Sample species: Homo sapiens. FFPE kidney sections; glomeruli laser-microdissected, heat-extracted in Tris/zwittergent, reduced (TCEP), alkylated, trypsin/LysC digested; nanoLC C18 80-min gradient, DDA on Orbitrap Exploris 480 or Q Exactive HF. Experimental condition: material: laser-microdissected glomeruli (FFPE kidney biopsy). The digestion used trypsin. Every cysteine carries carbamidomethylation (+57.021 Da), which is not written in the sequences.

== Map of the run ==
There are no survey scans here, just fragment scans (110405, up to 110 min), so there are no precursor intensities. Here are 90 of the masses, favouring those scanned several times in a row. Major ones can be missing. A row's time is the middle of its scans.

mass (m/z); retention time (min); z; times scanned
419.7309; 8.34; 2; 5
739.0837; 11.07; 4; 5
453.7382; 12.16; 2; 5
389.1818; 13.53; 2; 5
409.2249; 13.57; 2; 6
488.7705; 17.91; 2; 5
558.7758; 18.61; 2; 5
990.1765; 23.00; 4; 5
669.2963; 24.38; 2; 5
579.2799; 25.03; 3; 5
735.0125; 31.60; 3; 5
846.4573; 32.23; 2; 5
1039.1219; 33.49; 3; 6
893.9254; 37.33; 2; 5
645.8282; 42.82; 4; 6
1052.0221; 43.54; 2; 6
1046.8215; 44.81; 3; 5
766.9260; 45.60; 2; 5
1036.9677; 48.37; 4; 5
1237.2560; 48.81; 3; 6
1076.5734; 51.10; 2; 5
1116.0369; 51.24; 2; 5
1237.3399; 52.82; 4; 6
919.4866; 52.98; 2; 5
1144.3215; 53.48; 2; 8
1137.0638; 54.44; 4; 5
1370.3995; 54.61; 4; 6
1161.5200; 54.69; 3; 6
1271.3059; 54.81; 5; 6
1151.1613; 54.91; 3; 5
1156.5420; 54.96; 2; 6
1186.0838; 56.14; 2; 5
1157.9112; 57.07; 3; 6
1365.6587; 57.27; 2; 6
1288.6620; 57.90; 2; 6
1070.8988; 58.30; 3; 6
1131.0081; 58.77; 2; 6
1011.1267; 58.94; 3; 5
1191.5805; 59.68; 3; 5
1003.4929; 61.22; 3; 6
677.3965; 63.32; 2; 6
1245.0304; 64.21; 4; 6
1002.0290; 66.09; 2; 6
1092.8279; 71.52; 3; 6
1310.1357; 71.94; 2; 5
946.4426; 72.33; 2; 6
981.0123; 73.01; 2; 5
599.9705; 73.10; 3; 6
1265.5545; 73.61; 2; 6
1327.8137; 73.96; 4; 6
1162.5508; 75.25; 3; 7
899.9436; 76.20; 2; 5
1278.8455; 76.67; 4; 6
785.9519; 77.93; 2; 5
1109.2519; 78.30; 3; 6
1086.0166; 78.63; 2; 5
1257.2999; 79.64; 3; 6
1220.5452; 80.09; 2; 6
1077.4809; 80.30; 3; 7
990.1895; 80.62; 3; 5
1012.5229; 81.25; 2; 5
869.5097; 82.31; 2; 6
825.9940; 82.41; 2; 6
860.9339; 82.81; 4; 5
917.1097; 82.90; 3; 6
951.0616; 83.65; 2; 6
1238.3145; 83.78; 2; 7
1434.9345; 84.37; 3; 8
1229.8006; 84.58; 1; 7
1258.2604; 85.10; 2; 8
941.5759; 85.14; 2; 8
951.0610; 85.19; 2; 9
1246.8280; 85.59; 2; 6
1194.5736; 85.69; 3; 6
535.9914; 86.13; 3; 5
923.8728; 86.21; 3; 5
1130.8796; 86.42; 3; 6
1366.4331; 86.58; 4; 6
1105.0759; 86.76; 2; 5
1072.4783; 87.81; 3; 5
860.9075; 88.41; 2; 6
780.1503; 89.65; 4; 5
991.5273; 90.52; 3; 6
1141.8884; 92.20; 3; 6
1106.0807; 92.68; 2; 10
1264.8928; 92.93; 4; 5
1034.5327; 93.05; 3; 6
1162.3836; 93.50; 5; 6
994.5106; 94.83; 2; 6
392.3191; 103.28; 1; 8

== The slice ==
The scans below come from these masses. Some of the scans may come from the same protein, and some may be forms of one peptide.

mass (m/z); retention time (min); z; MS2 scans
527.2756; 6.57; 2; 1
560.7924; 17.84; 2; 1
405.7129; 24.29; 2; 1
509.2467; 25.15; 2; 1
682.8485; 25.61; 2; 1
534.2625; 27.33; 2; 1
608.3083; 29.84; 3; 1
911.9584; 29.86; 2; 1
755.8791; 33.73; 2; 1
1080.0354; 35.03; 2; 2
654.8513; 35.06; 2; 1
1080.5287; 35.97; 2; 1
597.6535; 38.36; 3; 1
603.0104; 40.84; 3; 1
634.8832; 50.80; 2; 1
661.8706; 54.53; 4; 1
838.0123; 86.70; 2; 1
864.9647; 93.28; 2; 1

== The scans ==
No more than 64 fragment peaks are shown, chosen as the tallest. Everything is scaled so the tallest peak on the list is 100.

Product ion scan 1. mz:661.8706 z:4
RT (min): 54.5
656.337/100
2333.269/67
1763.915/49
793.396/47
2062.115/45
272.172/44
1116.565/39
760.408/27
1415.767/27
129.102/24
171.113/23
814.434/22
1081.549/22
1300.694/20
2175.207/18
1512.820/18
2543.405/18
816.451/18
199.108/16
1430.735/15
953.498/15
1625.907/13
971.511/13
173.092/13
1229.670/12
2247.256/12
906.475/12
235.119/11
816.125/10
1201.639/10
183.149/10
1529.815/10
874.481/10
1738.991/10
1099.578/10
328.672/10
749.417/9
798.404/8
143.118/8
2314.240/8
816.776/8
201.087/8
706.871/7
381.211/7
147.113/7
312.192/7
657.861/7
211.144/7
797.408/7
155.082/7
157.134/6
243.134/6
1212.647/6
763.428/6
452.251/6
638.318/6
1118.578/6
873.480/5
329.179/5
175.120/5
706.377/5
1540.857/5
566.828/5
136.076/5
Assignment: TPLSALGLKPHNPADILLHPTGEPR [confident]
From: Tensin-1 (TNS1, Q9HBL0)
Peak labels:
| m/z | ion |
|---|---|
| 171.113 | a2 |
| 175.120 | y1 |
| 183.149 | int(PL-CO) |
| 199.108 | b2 |
| 211.144 | int(PL) |
| 235.119 | int(PH) |
| 272.172 | y2 |
| 312.192 | b3 |
| 328.672 | y6^2 |
| 381.211 | b4-H2O |
| 452.251 | b5-H2O |
| 566.828 | y10^2 |
| 638.318 | y6-H2O |
| 656.337 | y6 |
| 749.417 | y21^3 |
| 793.396 | y7 |
| 816.125 | y23^3 |
| 906.475 | y8 |
| 1229.670 | y11-H2O |
| 1300.694 | y12-H2O |
| 1415.767 | y13 |
| 1512.820 | b15 |
| 1529.815 | y14 |
| 1625.907 | b16 |
| 1738.991 | b17 |
| 1763.915 | y16 |
| 2062.115 | y19 |
| 2175.207 | y20 |
| 2333.269 | y22 |
| 2543.405 | y24 |

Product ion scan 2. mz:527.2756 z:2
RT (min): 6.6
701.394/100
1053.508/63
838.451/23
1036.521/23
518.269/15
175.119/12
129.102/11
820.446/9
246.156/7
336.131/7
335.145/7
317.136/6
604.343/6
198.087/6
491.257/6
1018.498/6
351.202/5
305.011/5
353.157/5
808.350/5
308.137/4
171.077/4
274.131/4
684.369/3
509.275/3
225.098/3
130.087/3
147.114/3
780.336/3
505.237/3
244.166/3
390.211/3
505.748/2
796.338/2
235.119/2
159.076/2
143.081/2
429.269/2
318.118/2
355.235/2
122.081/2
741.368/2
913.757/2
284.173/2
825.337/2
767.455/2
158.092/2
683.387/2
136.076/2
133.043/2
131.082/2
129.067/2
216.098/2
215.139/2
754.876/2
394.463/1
Assignment: QSHPLTQSR [confident]
From: Tensin-1 (TNS1, Q9HBL0)
Peak labels:
| m/z | ion |
|---|---|
| 158.092 | y1-NH3 |
| 175.119 | y1 |
| 198.087 | b2-H2O |
| 215.139 | int(LT) |
| 216.098 | b2 |
| 225.098 | int(SH) |
| 235.119 | int(HP) |
| 335.145 | b3-H2O |
| 336.131 | b3-NH3 |
| 351.202 | y6^2 |
| 353.157 | b3 |
| 390.211 | y3 |
| 491.257 | y4 |
| 518.269 | p-H2O^2 |
| 604.343 | y5 |
| 683.387 | y6-H2O |
| 684.369 | y6-NH3 |
| 701.394 | y6 |
| 820.446 | y7-H2O |
| 838.451 | y7 |

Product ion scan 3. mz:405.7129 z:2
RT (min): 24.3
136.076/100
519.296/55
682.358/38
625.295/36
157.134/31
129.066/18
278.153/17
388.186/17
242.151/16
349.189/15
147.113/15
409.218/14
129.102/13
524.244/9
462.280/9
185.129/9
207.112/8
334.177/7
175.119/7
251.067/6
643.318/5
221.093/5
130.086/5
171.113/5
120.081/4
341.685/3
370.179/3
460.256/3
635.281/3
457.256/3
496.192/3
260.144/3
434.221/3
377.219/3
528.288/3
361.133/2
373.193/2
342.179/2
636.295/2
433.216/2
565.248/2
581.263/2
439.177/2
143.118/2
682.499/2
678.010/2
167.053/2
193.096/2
Assignment: GAYGLAMK [confident]
From: Tensin-1 (TNS1, Q9HBL0) (or a close relative)
Peak labels:
| m/z | ion |
|---|---|
| 129.066 | b2 |
| 129.102 | y1-H2O |
| 130.086 | y1-NH3 |
| 136.076 | Imm-Y |
| 143.118 | int(GL-CO) |
| 147.113 | y1 |
| 157.134 | int(LA-CO) |
| 171.113 | int(GL) |
| 185.129 | int(LA) |
| 193.096 | int(YG-CO) |
| 221.093 | int(YG) |
| 242.151 | int(GLA) |
| 260.144 | y2-H2O |
| 278.153 | y2 |
| 334.177 | int(YGL) |
| 341.685 | y6^2 |
| 349.189 | y3 |
| 373.193 | int(GLAM) |
| 462.280 | y4 |
| 519.296 | y5 |
| 682.358 | y6 |

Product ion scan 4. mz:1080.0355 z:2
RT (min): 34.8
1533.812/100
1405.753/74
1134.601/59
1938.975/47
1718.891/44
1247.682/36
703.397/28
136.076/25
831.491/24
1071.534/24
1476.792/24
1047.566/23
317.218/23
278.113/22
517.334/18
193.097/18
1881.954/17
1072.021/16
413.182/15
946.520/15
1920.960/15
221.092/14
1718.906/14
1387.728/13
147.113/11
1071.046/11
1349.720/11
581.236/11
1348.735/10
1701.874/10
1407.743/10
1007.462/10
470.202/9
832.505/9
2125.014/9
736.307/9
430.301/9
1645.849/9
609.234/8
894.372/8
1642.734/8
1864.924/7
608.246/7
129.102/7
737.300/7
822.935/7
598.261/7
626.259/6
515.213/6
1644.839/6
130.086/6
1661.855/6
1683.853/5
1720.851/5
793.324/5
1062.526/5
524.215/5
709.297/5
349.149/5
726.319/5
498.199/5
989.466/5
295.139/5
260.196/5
Assignment: GYGYGQGAGTLSTDKGESLGIK [confident]
From: Cysteine and glycine-rich protein 1 (CSRP1, P21291)
Peak labels:
| m/z | ion |
|---|---|
| 129.102 | y1-H2O |
| 130.086 | y1-NH3 |
| 136.076 | Imm-Y |
| 147.113 | y1 |
| 193.097 | a2 |
| 221.092 | b2 |
| 260.196 | y2 |
| 278.113 | b3 |
| 317.218 | y3 |
| 349.149 | int(YGQ) |
| 430.301 | y4 |
| 470.202 | a5 |
| 498.199 | b5 |
| 517.334 | y5 |
| 598.261 | a6 |
| 608.246 | b6-H2O |
| 609.234 | b6-NH3 |
| 626.259 | b6 |
| 703.397 | y7 |
| 736.307 | b8-H2O |
| 793.324 | b9-H2O |
| 831.491 | y8 |
| 894.372 | b10-H2O |
| 946.520 | y9 |
| 1007.462 | b11-H2O |
| 1047.566 | y10 |
| 1134.601 | y11 |
| 1247.682 | y12 |
| 1348.735 | y13 |
| 1405.753 | y14 |
| 1476.792 | y15 |
| 1533.812 | y16 |
| 1642.734 | b17 |
| 1644.839 | y17-NH3 |
| 1645.849 | y17-NH3 13C |
| 1701.874 | y18-NH3 |
| 1718.891 | y18 |
| 1864.924 | y19-NH3 |
| 1881.954 | y19 |
| 1920.960 | y20-H2O |
| 1938.975 | y20 |

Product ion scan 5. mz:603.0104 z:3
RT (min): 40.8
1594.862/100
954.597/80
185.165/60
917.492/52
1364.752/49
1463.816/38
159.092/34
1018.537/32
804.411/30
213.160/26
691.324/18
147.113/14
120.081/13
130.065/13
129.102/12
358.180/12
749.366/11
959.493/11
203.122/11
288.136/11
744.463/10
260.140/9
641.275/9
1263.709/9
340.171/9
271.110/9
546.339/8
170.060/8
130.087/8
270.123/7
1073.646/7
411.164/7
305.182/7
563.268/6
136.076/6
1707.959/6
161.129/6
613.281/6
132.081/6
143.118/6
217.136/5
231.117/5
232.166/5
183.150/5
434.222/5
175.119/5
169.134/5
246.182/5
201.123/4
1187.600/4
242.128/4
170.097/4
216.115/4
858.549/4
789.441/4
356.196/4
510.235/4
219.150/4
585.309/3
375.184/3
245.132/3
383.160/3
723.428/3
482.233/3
Assignment: VIMVTGDHPITAK[Acetyl]AIAK [likely]
From: Sodium/potassium-transporting ATPase subunit alpha-1 (ATP1A1, P05023) (or a close relative), if the peptide is right
Peak labels:
| m/z | ion |
|---|---|
| 129.102 | y1-H2O |
| 130.087 | y1-NH3 |
| 143.118 | Imm-K(ac) |
| 147.113 | y1 |
| 185.165 | a2 |
| 201.123 | y2-NH3 |
| 203.122 | int(MV-CO) |
| 213.160 | b2 |
| 217.136 | int(IM-CO) |
| 231.117 | int(MV) |
| 245.132 | int(IM) |
| 411.164 | int(TGDH) |
| 546.339 | y10^2 |
| 744.463 | y7 |
| 954.597 | y9 |
| 1073.646 | y10-H2O |
| 1263.709 | y12 |
| 1364.752 | y13 |
| 1463.816 | y14 |
| 1594.862 | y15 |
| 1707.959 | y16 |

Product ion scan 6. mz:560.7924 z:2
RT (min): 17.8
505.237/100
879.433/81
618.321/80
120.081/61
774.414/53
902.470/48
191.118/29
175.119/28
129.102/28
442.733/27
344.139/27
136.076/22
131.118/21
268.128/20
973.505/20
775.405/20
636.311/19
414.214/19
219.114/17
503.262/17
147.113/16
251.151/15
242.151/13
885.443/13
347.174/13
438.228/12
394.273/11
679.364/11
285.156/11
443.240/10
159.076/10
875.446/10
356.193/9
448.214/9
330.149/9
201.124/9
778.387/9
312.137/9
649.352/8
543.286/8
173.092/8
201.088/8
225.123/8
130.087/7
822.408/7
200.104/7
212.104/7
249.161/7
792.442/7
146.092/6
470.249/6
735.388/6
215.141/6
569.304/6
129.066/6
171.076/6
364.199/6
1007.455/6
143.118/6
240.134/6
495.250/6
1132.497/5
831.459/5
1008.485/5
Assignment: FAQK[Formyl]IGGSER [probable]
From: Cysteine and glycine-rich protein 1 (CSRP1, P21291)
Peak labels:
| m/z | ion |
|---|---|
| 120.081 | Imm-F |
| 175.119 | y1 |
| 191.118 | a2 |
| 200.104 | int(AQ) |
| 219.114 | b2 |
| 285.156 | int(QK[Formyl]) |
| 330.149 | b3-NH3 |
| 347.174 | b3 |
| 356.193 | int(AQK[Formyl]) |
| 442.733 | y8-H2O^2 |
| 448.214 | y4 |
| 503.262 | b4 |
| 505.237 | y5 |
| 618.321 | y6 |
| 774.414 | y7 |
| 885.443 | y8-NH3 |
| 902.470 | y8 |
| 973.505 | y9 |

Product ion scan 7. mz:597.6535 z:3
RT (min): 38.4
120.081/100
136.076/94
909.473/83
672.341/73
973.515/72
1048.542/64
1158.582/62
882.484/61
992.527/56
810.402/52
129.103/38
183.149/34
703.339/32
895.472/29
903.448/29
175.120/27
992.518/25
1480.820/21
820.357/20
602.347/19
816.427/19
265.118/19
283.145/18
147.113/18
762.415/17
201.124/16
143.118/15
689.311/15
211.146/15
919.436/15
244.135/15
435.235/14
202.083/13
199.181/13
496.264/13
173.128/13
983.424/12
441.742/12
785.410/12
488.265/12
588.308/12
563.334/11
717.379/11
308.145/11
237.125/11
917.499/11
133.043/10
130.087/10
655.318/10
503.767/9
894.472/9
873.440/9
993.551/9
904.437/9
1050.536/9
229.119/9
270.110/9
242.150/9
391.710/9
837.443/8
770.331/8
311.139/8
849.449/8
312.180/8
Assignment: FYEDK[Methyl]IVPIGQPSQR [possible] or FYE[Methyl]DKIVPIGQPSQR [unlikely] or FYED[Methyl]KIVPIGQPSQR [unlikely]
The doubt is over which residue is modified.
From: Tensin-1 (TNS1, Q9HBL0)
Peak labels, assuming the first:
| m/z | ion |
|---|---|
| 120.081 | Imm-F |
| 136.076 | Imm-Y |
| 175.120 | y1 |
| 244.135 | y4^2 |
| 283.145 | a2 |
| 311.139 | b2 |
| 441.742 | y8^2 |
| 503.767 | b8^2 |
| 655.318 | y6-NH3 |
| 672.341 | y6 |
| 810.402 | b6 |
| 882.484 | y8 |
| 909.473 | b7 |
| 1480.820 | y13 |

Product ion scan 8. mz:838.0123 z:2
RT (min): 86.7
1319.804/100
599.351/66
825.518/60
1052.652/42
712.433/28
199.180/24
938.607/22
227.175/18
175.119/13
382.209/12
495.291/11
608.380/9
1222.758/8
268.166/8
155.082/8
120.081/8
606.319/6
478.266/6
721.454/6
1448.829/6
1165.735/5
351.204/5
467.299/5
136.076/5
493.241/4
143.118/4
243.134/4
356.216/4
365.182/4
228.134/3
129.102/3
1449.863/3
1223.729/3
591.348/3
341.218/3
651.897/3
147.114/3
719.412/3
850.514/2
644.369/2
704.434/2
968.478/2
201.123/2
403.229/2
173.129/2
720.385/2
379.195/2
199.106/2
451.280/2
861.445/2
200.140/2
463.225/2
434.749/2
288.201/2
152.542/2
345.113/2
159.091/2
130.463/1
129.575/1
Assignment: ILEPGLNILIPVLDR [confident]
From: Stomatin-like protein 2, mitochondrial (STOML2, Q9UJZ1)
Peak labels:
| m/z | ion |
|---|---|
| 155.082 | int(PG) |
| 175.119 | y1 |
| 199.180 | a2 |
| 200.140 | int(LN-CO) |
| 227.175 | b2 |
| 228.134 | int(LN) |
| 243.134 | int(LE) |
| 268.166 | int(PGL) |
| 341.218 | int(LNI) |
| 356.216 | b3 |
| 382.209 | int(PGLN) |
| 403.229 | y3 |
| 495.291 | int(PGLNI) |
| 599.351 | y5 |
| 608.380 | int(PGLNIL) |
| 651.897 | y12-NH3^2 |
| 712.433 | y6 |
| 719.412 | b7-H2O |
| 720.385 | b7-NH3 |
| 825.518 | y7 |
| 850.514 | b8 |
| 938.607 | y8 |
| 1052.652 | y9 |
| 1165.735 | y10 |
| 1222.758 | y11 |
| 1319.804 | y12 |
| 1448.829 | y13 |

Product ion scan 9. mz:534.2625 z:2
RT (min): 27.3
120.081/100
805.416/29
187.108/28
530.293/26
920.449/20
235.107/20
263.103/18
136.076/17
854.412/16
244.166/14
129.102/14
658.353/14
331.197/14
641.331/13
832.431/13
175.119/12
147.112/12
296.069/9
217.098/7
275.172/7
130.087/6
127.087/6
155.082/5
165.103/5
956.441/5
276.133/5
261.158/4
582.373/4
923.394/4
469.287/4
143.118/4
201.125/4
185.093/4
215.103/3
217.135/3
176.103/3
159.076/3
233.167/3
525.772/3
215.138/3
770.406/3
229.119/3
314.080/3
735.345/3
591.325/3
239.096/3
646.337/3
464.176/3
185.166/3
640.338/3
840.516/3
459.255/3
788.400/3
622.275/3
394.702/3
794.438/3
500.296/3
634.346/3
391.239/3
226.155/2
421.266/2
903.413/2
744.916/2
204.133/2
Assignment: FDFQAQSPK [confident]
From: Vinexin (SORBS3, O60504)
Peak labels:
| m/z | ion |
|---|---|
| 120.081 | Imm-F |
| 129.102 | y1-H2O |
| 130.087 | y1-NH3 |
| 147.112 | y1 |
| 185.093 | int(SP) |
| 226.155 | y2-H2O |
| 235.107 | a2 |
| 244.166 | y2 |
| 263.103 | b2 |
| 276.133 | int(FQ) |
| 331.197 | y3 |
| 394.702 | y7-NH3^2 |
| 459.255 | y4 |
| 530.293 | y5 |
| 640.338 | y6-H2O |
| 641.331 | y6-NH3 |
| 658.353 | y6 |
| 788.400 | y7-NH3 |
| 805.416 | y7 |
| 920.449 | y8 |

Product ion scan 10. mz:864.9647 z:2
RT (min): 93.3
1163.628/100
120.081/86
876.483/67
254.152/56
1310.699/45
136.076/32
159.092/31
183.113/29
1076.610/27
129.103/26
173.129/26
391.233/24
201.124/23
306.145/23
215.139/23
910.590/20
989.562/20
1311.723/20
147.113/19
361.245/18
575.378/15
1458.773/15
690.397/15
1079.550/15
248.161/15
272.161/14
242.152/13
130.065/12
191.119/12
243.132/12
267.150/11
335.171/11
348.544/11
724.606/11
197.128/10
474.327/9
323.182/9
Assignment: ISAFFSSIWDTILTK [confident]
From: Uncharacterized protein KIAA0040 (KIAA0040, Q15053)
Peak labels:
| m/z | ion |
|---|---|
| 120.081 | Imm-F |
| 129.103 | y1-H2O |
| 147.113 | y1 |
| 159.092 | Imm-W |
| 173.129 | a2 |
| 183.113 | b2-H2O |
| 197.128 | int(TI-H2O) |
| 201.124 | b2 |
| 215.139 | int(TI) |
| 248.161 | y2 |
| 254.152 | b3-H2O |
| 272.161 | b3 |
| 306.145 | int(SAF) |
| 361.245 | y3 |
| 474.327 | y4 |
| 575.378 | y5 |
| 690.397 | y6 |
| 876.483 | y7 |
| 989.562 | y8 |
| 1076.610 | y9 |
| 1163.628 | y10 |
| 1310.699 | y11 |

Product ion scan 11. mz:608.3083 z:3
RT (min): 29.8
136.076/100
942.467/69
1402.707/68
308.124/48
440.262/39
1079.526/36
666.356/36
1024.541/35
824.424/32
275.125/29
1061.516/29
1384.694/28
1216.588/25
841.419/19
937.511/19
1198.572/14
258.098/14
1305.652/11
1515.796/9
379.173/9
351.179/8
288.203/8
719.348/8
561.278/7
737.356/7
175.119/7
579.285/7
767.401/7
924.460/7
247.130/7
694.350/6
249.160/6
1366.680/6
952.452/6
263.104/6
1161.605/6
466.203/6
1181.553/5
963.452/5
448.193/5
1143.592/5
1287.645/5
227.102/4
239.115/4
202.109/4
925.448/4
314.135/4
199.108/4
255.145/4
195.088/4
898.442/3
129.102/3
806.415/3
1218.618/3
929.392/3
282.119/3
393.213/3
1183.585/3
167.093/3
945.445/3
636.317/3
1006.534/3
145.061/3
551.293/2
Assignment: SGYIPSGHSLGTPEPAPR [confident]
From: Tensin-1 (TNS1, Q9HBL0)
Peak labels:
| m/z | ion |
|---|---|
| 136.076 | Imm-Y |
| 145.061 | b2 |
| 167.093 | int(GH-CO) |
| 175.119 | y1 |
| 195.088 | int(GH) |
| 199.108 | int(TP) |
| 227.102 | int(PE) |
| 255.145 | y2-NH3 |
| 282.119 | int(SGH) |
| 308.124 | b3 |
| 379.173 | int(PSGH) |
| 440.262 | y4 |
| 466.203 | int(PSGHS) |
| 551.293 | y5-H2O |
| 579.285 | b12^2 |
| 666.356 | y6 |
| 767.401 | y7 |
| 806.415 | y8-H2O |
| 824.424 | y8 |
| 937.511 | y9 |
| 1006.534 | y10-H2O |
| 1024.541 | y10 |
| 1143.592 | y11-H2O |
| 1161.605 | y11 |
| 1218.618 | y12 |
| 1287.645 | y13-H2O |
| 1305.652 | y13 |
| 1384.694 | y14-H2O |
| 1402.707 | y14 |
| 1515.796 | y15 |

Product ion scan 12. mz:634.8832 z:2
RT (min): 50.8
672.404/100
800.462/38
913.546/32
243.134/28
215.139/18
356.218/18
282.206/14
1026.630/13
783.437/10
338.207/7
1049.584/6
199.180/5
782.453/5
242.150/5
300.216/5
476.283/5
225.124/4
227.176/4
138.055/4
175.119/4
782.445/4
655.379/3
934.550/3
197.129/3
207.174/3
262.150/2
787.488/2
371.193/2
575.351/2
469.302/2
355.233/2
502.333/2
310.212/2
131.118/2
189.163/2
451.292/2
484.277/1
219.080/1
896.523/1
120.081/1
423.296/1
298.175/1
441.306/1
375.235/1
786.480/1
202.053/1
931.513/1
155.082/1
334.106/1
Assignment: ELLLQPVTISR [confident]
From: Actin-related protein 2/3 complex subunit 4 (ARPC4, P59998)
Peak labels:
| m/z | ion |
|---|---|
| 175.119 | y1 |
| 197.129 | int(PV) |
| 199.180 | int(LL-CO) |
| 215.139 | a2 |
| 225.124 | b2-H2O |
| 227.176 | int(LL) |
| 242.150 | int(LQ) |
| 243.134 | b2 |
| 262.150 | y2 |
| 298.175 | int(PVT) |
| 338.207 | b3-H2O |
| 355.233 | int(LLQ) |
| 356.218 | b3 |
| 375.235 | y3 |
| 441.306 | a4 |
| 451.292 | b4-H2O |
| 469.302 | b4 |
| 476.283 | y4 |
| 575.351 | y5 |
| 655.379 | y6-NH3 |
| 672.404 | y6 |
| 782.453 | y7-H2O |
| 783.437 | y7-NH3 |
| 800.462 | y7 |
| 896.523 | y8-NH3 |
| 913.546 | y8 |
| 1026.630 | y9 |

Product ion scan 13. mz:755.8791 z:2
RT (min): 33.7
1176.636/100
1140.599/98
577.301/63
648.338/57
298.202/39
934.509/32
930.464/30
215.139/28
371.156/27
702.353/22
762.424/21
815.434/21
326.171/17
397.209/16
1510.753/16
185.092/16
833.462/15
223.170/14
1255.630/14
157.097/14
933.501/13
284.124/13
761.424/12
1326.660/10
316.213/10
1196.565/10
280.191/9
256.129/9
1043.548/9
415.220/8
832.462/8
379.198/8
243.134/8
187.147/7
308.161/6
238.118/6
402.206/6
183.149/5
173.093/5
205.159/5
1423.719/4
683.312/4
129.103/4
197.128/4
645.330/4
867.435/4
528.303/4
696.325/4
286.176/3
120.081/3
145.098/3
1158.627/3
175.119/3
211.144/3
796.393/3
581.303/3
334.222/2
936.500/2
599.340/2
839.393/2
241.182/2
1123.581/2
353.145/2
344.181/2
Assignment: SPADPIDLGGQTSPR [confident]
From: Vinexin (SORBS3, O60504)
Peak labels:
| m/z | ion |
|---|---|
| 157.097 | a2 |
| 175.119 | y1 |
| 185.092 | b2 |
| 238.118 | b3-H2O |
| 256.129 | b3 |
| 284.124 | int(PAD) |
| 326.171 | int(DPI) |
| 353.145 | b4-H2O |
| 371.156 | b4 |
| 397.209 | int(ADPI) |
| 645.330 | y6 |
| 696.325 | b7 |
| 702.353 | y7 |
| 815.434 | y8 |
| 930.464 | y9 |
| 1043.548 | y10 |
| 1123.581 | y11-NH3 |
| 1140.599 | y11 |
| 1255.630 | y12 |
| 1326.660 | y13 |
| 1423.719 | y14 |
| 1510.753 | p |

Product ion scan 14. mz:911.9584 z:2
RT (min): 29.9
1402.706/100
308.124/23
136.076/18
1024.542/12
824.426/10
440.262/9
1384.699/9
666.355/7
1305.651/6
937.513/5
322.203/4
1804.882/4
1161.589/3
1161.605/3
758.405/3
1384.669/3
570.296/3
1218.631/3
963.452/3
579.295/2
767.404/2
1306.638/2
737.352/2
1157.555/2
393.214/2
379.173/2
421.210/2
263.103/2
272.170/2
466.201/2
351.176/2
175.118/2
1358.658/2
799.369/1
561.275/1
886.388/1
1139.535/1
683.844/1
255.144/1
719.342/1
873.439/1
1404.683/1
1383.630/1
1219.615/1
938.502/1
Same neutral mass as scan 11, at another charge and at about the same time. Shared peaks include that scan's y7, y8, y9, y10, y11, y12, y13 and y14.
Assignment: SGYIPSGHSLGTPEPAPR [confident]
From: Tensin-1 (TNS1, Q9HBL0)
Peak labels:
| m/z | ion |
|---|---|
| 136.076 | Imm-Y |
| 175.118 | y1 |
| 255.144 | y2-NH3 |
| 272.170 | y2 |
| 308.124 | b3 |
| 379.173 | int(PSGH) |
| 393.214 | a4 |
| 421.210 | b4 |
| 440.262 | y4 |
| 466.201 | int(PSGHS) |
| 666.355 | y6 |
| 758.405 | y15^2 |
| 767.404 | y7 |
| 799.369 | b8 |
| 824.426 | y8 |
| 886.388 | b9 |
| 937.513 | y9 |
| 1024.542 | y10 |
| 1139.535 | b12-H2O |
| 1157.555 | b12 |
| 1161.605 | y11 |
| 1218.631 | y12 |
| 1305.651 | y13 |
| 1383.630 | b14 |
| 1384.699 | y14-H2O |
| 1402.706 | y14 |

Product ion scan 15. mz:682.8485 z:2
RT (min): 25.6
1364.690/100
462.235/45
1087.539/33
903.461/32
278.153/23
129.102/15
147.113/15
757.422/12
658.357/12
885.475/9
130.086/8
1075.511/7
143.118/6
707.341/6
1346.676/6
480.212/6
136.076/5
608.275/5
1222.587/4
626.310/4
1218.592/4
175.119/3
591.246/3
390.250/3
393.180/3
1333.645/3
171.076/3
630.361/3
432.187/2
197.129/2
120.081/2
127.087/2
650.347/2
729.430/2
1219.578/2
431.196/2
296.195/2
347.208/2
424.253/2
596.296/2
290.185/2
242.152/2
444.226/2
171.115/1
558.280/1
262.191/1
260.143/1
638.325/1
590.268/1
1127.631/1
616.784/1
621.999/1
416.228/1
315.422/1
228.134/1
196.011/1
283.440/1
Assignment: K[Methyl]FGDPVVQSDMK [probable]
From: Heat shock 70 kDa protein 1A (HSPA1A, P0DMV8)
Peak labels:
| m/z | ion |
|---|---|
| 120.081 | Imm-F |
| 129.102 | y1-H2O |
| 130.086 | y1-NH3 |
| 147.113 | y1 |
| 197.129 | int(PV) |
| 228.134 | int(VQ) |
| 260.143 | y2-H2O |
| 262.191 | a2 |
| 278.153 | y2 |
| 290.185 | b2 |
| 296.195 | int(PVV) |
| 347.208 | b3 |
| 393.180 | y3 |
| 424.253 | int(PVVQ) |
| 444.226 | b4-H2O |
| 462.235 | b4 |
| 480.212 | y4 |
| 590.268 | y5-H2O |
| 591.246 | y5-NH3 |
| 608.275 | y5 |
| 626.310 | int(PVVQSD) |
| 630.361 | a6 |
| 658.357 | b6 |
| 707.341 | y6 |
| 729.430 | a7 |
| 757.422 | b7 |
| 885.475 | b8 |
| 903.461 | y8 |
| 1075.511 | y10 |
| 1087.539 | b10 |
| 1218.592 | b11 |
| 1222.587 | y11 |
| 1364.690 | p |

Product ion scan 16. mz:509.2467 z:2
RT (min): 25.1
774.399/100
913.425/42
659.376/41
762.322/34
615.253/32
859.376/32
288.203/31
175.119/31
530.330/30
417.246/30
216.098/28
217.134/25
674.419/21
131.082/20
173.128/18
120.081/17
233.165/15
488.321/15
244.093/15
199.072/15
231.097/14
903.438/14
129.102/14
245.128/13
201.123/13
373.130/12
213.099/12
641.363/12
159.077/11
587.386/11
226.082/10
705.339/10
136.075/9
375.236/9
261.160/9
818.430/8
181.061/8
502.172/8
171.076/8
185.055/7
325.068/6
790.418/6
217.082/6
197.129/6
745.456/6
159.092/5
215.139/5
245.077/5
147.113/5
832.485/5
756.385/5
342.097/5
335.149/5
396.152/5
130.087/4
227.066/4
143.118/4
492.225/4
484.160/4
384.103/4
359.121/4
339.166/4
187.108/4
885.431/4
Assignment: NEDELELR [confident]
From: Vinexin (SORBS3, O60504) (or a close relative)
Peak labels:
| m/z | ion |
|---|---|
| 175.119 | y1 |
| 216.098 | a2 |
| 226.082 | b2-H2O |
| 227.066 | b2-NH3 |
| 244.093 | b2 |
| 288.203 | y2 |
| 342.097 | b3-NH3 |
| 359.121 | b3 |
| 417.246 | y3 |
| 530.330 | y4 |
| 641.363 | y5-H2O |
| 659.376 | y5 |
| 756.385 | y6-H2O |
| 774.399 | y6 |
| 885.431 | y7-H2O |
| 903.438 | y7 |

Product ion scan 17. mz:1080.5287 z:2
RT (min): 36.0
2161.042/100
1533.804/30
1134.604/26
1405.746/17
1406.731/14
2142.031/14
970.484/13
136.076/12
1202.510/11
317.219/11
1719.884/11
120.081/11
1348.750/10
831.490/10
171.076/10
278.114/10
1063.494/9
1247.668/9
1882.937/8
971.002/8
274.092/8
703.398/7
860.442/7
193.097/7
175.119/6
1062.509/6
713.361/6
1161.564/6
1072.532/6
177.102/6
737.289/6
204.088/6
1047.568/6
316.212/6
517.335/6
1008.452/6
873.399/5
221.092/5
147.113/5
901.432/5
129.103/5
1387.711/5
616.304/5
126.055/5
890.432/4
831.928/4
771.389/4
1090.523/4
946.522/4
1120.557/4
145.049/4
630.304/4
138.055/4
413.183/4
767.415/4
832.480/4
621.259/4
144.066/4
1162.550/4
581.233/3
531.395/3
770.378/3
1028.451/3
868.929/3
Compared with scan 4, this peptide measures about 0.99 Da heavier. Recurring here: that scan's y8, y9, y10, y11, y12, y13, y14 and y16. Moved by the same mass: scan 4's y18 to 1719.884, y19 to 1882.937.
Assignment: GYGYGQ[Deamidated]GAGTLSTDKGESLGIK [confident]
From: Cysteine and glycine-rich protein 1 (CSRP1, P21291)
Peak labels:
| m/z | ion |
|---|---|
| 129.103 | y1-H2O |
| 136.076 | Imm-Y |
| 147.113 | y1 |
| 193.097 | a2 |
| 221.092 | b2 |
| 278.114 | b3 |
| 317.219 | y3 |
| 517.335 | y5 |
| 703.398 | y7 |
| 737.289 | b8-H2O |
| 767.415 | y16^2 |
| 831.490 | y8 |
| 831.928 | y17^2 |
| 860.442 | y18^2 |
| 946.522 | y9 |
| 970.484 | y20^2 |
| 1008.452 | b11-H2O |
| 1047.568 | y10 |
| 1134.604 | y11 |
| 1247.668 | y12 |
| 1348.750 | y13 |
| 1405.746 | y14 |
| 1533.804 | y16 |
| 1719.884 | y18 |
| 1882.937 | y19 |

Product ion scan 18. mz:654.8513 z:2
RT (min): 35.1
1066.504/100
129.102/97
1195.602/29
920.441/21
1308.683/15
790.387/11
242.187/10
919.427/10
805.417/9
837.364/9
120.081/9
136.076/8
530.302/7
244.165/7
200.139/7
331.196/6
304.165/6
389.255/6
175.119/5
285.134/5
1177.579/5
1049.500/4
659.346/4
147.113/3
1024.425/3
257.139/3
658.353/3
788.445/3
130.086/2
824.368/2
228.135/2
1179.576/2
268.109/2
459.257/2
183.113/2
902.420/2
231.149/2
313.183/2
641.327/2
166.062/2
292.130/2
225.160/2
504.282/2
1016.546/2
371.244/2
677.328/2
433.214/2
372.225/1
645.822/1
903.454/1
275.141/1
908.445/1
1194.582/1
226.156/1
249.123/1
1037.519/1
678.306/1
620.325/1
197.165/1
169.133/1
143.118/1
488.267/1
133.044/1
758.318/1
Relative to scan 9, the neutral mass is about 241.18 Da heavier. Recurring here: that scan's y1, y2, y3, y4, y5, y6, y7 and y8. Moved by the same mass: scan 9's b2 to 504.282 (b4 here).
Assignment: LKFDFQAQSPK [confident]
From: Vinexin (SORBS3, O60504)
Peak labels:
| m/z | ion |
|---|---|
| 120.081 | Imm-F |
| 129.102 | y1-H2O |
| 130.086 | y1-NH3 |
| 147.113 | y1 |
| 225.160 | b2-NH3 |
| 226.156 | y2-H2O |
| 242.187 | b2 |
| 244.165 | y2 |
| 257.139 | y5-NH3^2 |
| 313.183 | y3-H2O |
| 331.196 | y3 |
| 371.244 | b3-H2O |
| 372.225 | b3-NH3 |
| 389.255 | b3 |
| 459.257 | y4 |
| 504.282 | b4 |
| 530.302 | y5 |
| 641.327 | y6-NH3 |
| 658.353 | y6 |
| 805.417 | y7 |
| 920.441 | y8 |
| 1049.500 | y9-H2O |
| 1195.602 | y10 |
Probable second peptide in the scan: IKFEMEQNLR, charge 2, m/z 654.34; its peaks: y1 175.119, y5 659.346, y6 790.387, y7 919.427, y8 1066.504

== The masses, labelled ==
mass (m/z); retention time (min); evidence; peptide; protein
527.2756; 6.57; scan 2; QSHPLTQSR; TNS1
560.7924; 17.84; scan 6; FAQK[Formyl]IGGSER; CSRP1
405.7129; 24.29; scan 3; GAYGLAMK; TNS1 (or a close relative)
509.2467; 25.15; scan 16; NEDELELR; SORBS3 (or a close relative)
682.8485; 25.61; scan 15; K[Methyl]FGDPVVQSDMK; HSPA1A
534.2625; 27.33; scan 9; FDFQAQSPK; SORBS3
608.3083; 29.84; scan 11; SGYIPSGHSLGTPEPAPR; TNS1
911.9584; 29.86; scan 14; SGYIPSGHSLGTPEPAPR; TNS1
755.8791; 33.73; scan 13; SPADPIDLGGQTSPR; SORBS3
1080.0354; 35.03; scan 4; GYGYGQGAGTLSTDKGESLGIK; CSRP1
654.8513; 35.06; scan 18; LKFDFQAQSPK; SORBS3
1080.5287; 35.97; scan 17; GYGYGQ[Deamidated]GAGTLSTDKGESLGIK; CSRP1
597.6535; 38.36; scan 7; FYEDK[Methyl]IVPIGQPSQR (site uncertain); TNS1
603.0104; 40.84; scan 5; VIMVTGDHPITAK[Acetyl]AIAK (uncertain); ATP1A1 (or a close relative), if the peptide is right
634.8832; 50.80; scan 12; ELLLQPVTISR; ARPC4
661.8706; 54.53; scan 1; TPLSALGLKPHNPADILLHPTGEPR; TNS1
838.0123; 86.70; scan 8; ILEPGLNILIPVLDR; STOML2
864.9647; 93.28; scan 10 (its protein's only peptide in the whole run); ISAFFSSIWDTILTK; KIAA0040 (rests on one peptide)

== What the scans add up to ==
- Scans 1, 2, 3, 7, 11 and 14: 5 peptides of Tensin-1 (TNS1, Q9HBL0). These scans cover residues 274-288, 880-906, 1103-1127 and 1599-1606 of its 1839 residues. 1 of the peptides could also come from a close relative.
- Scans 4, 6 and 17: 2 peptides of Cysteine and glycine-rich protein 1 (CSRP1, P21291). These scans cover residues 70-91 and 109-118 of its 193 residues.
- Scans 9, 13, 16 and 18: 4 peptides of Vinexin (SORBS3, O60504). These scans cover residues 387-397, 551-565 and 627-634 of its 671 residues. 1 of the peptides could also come from a close relative.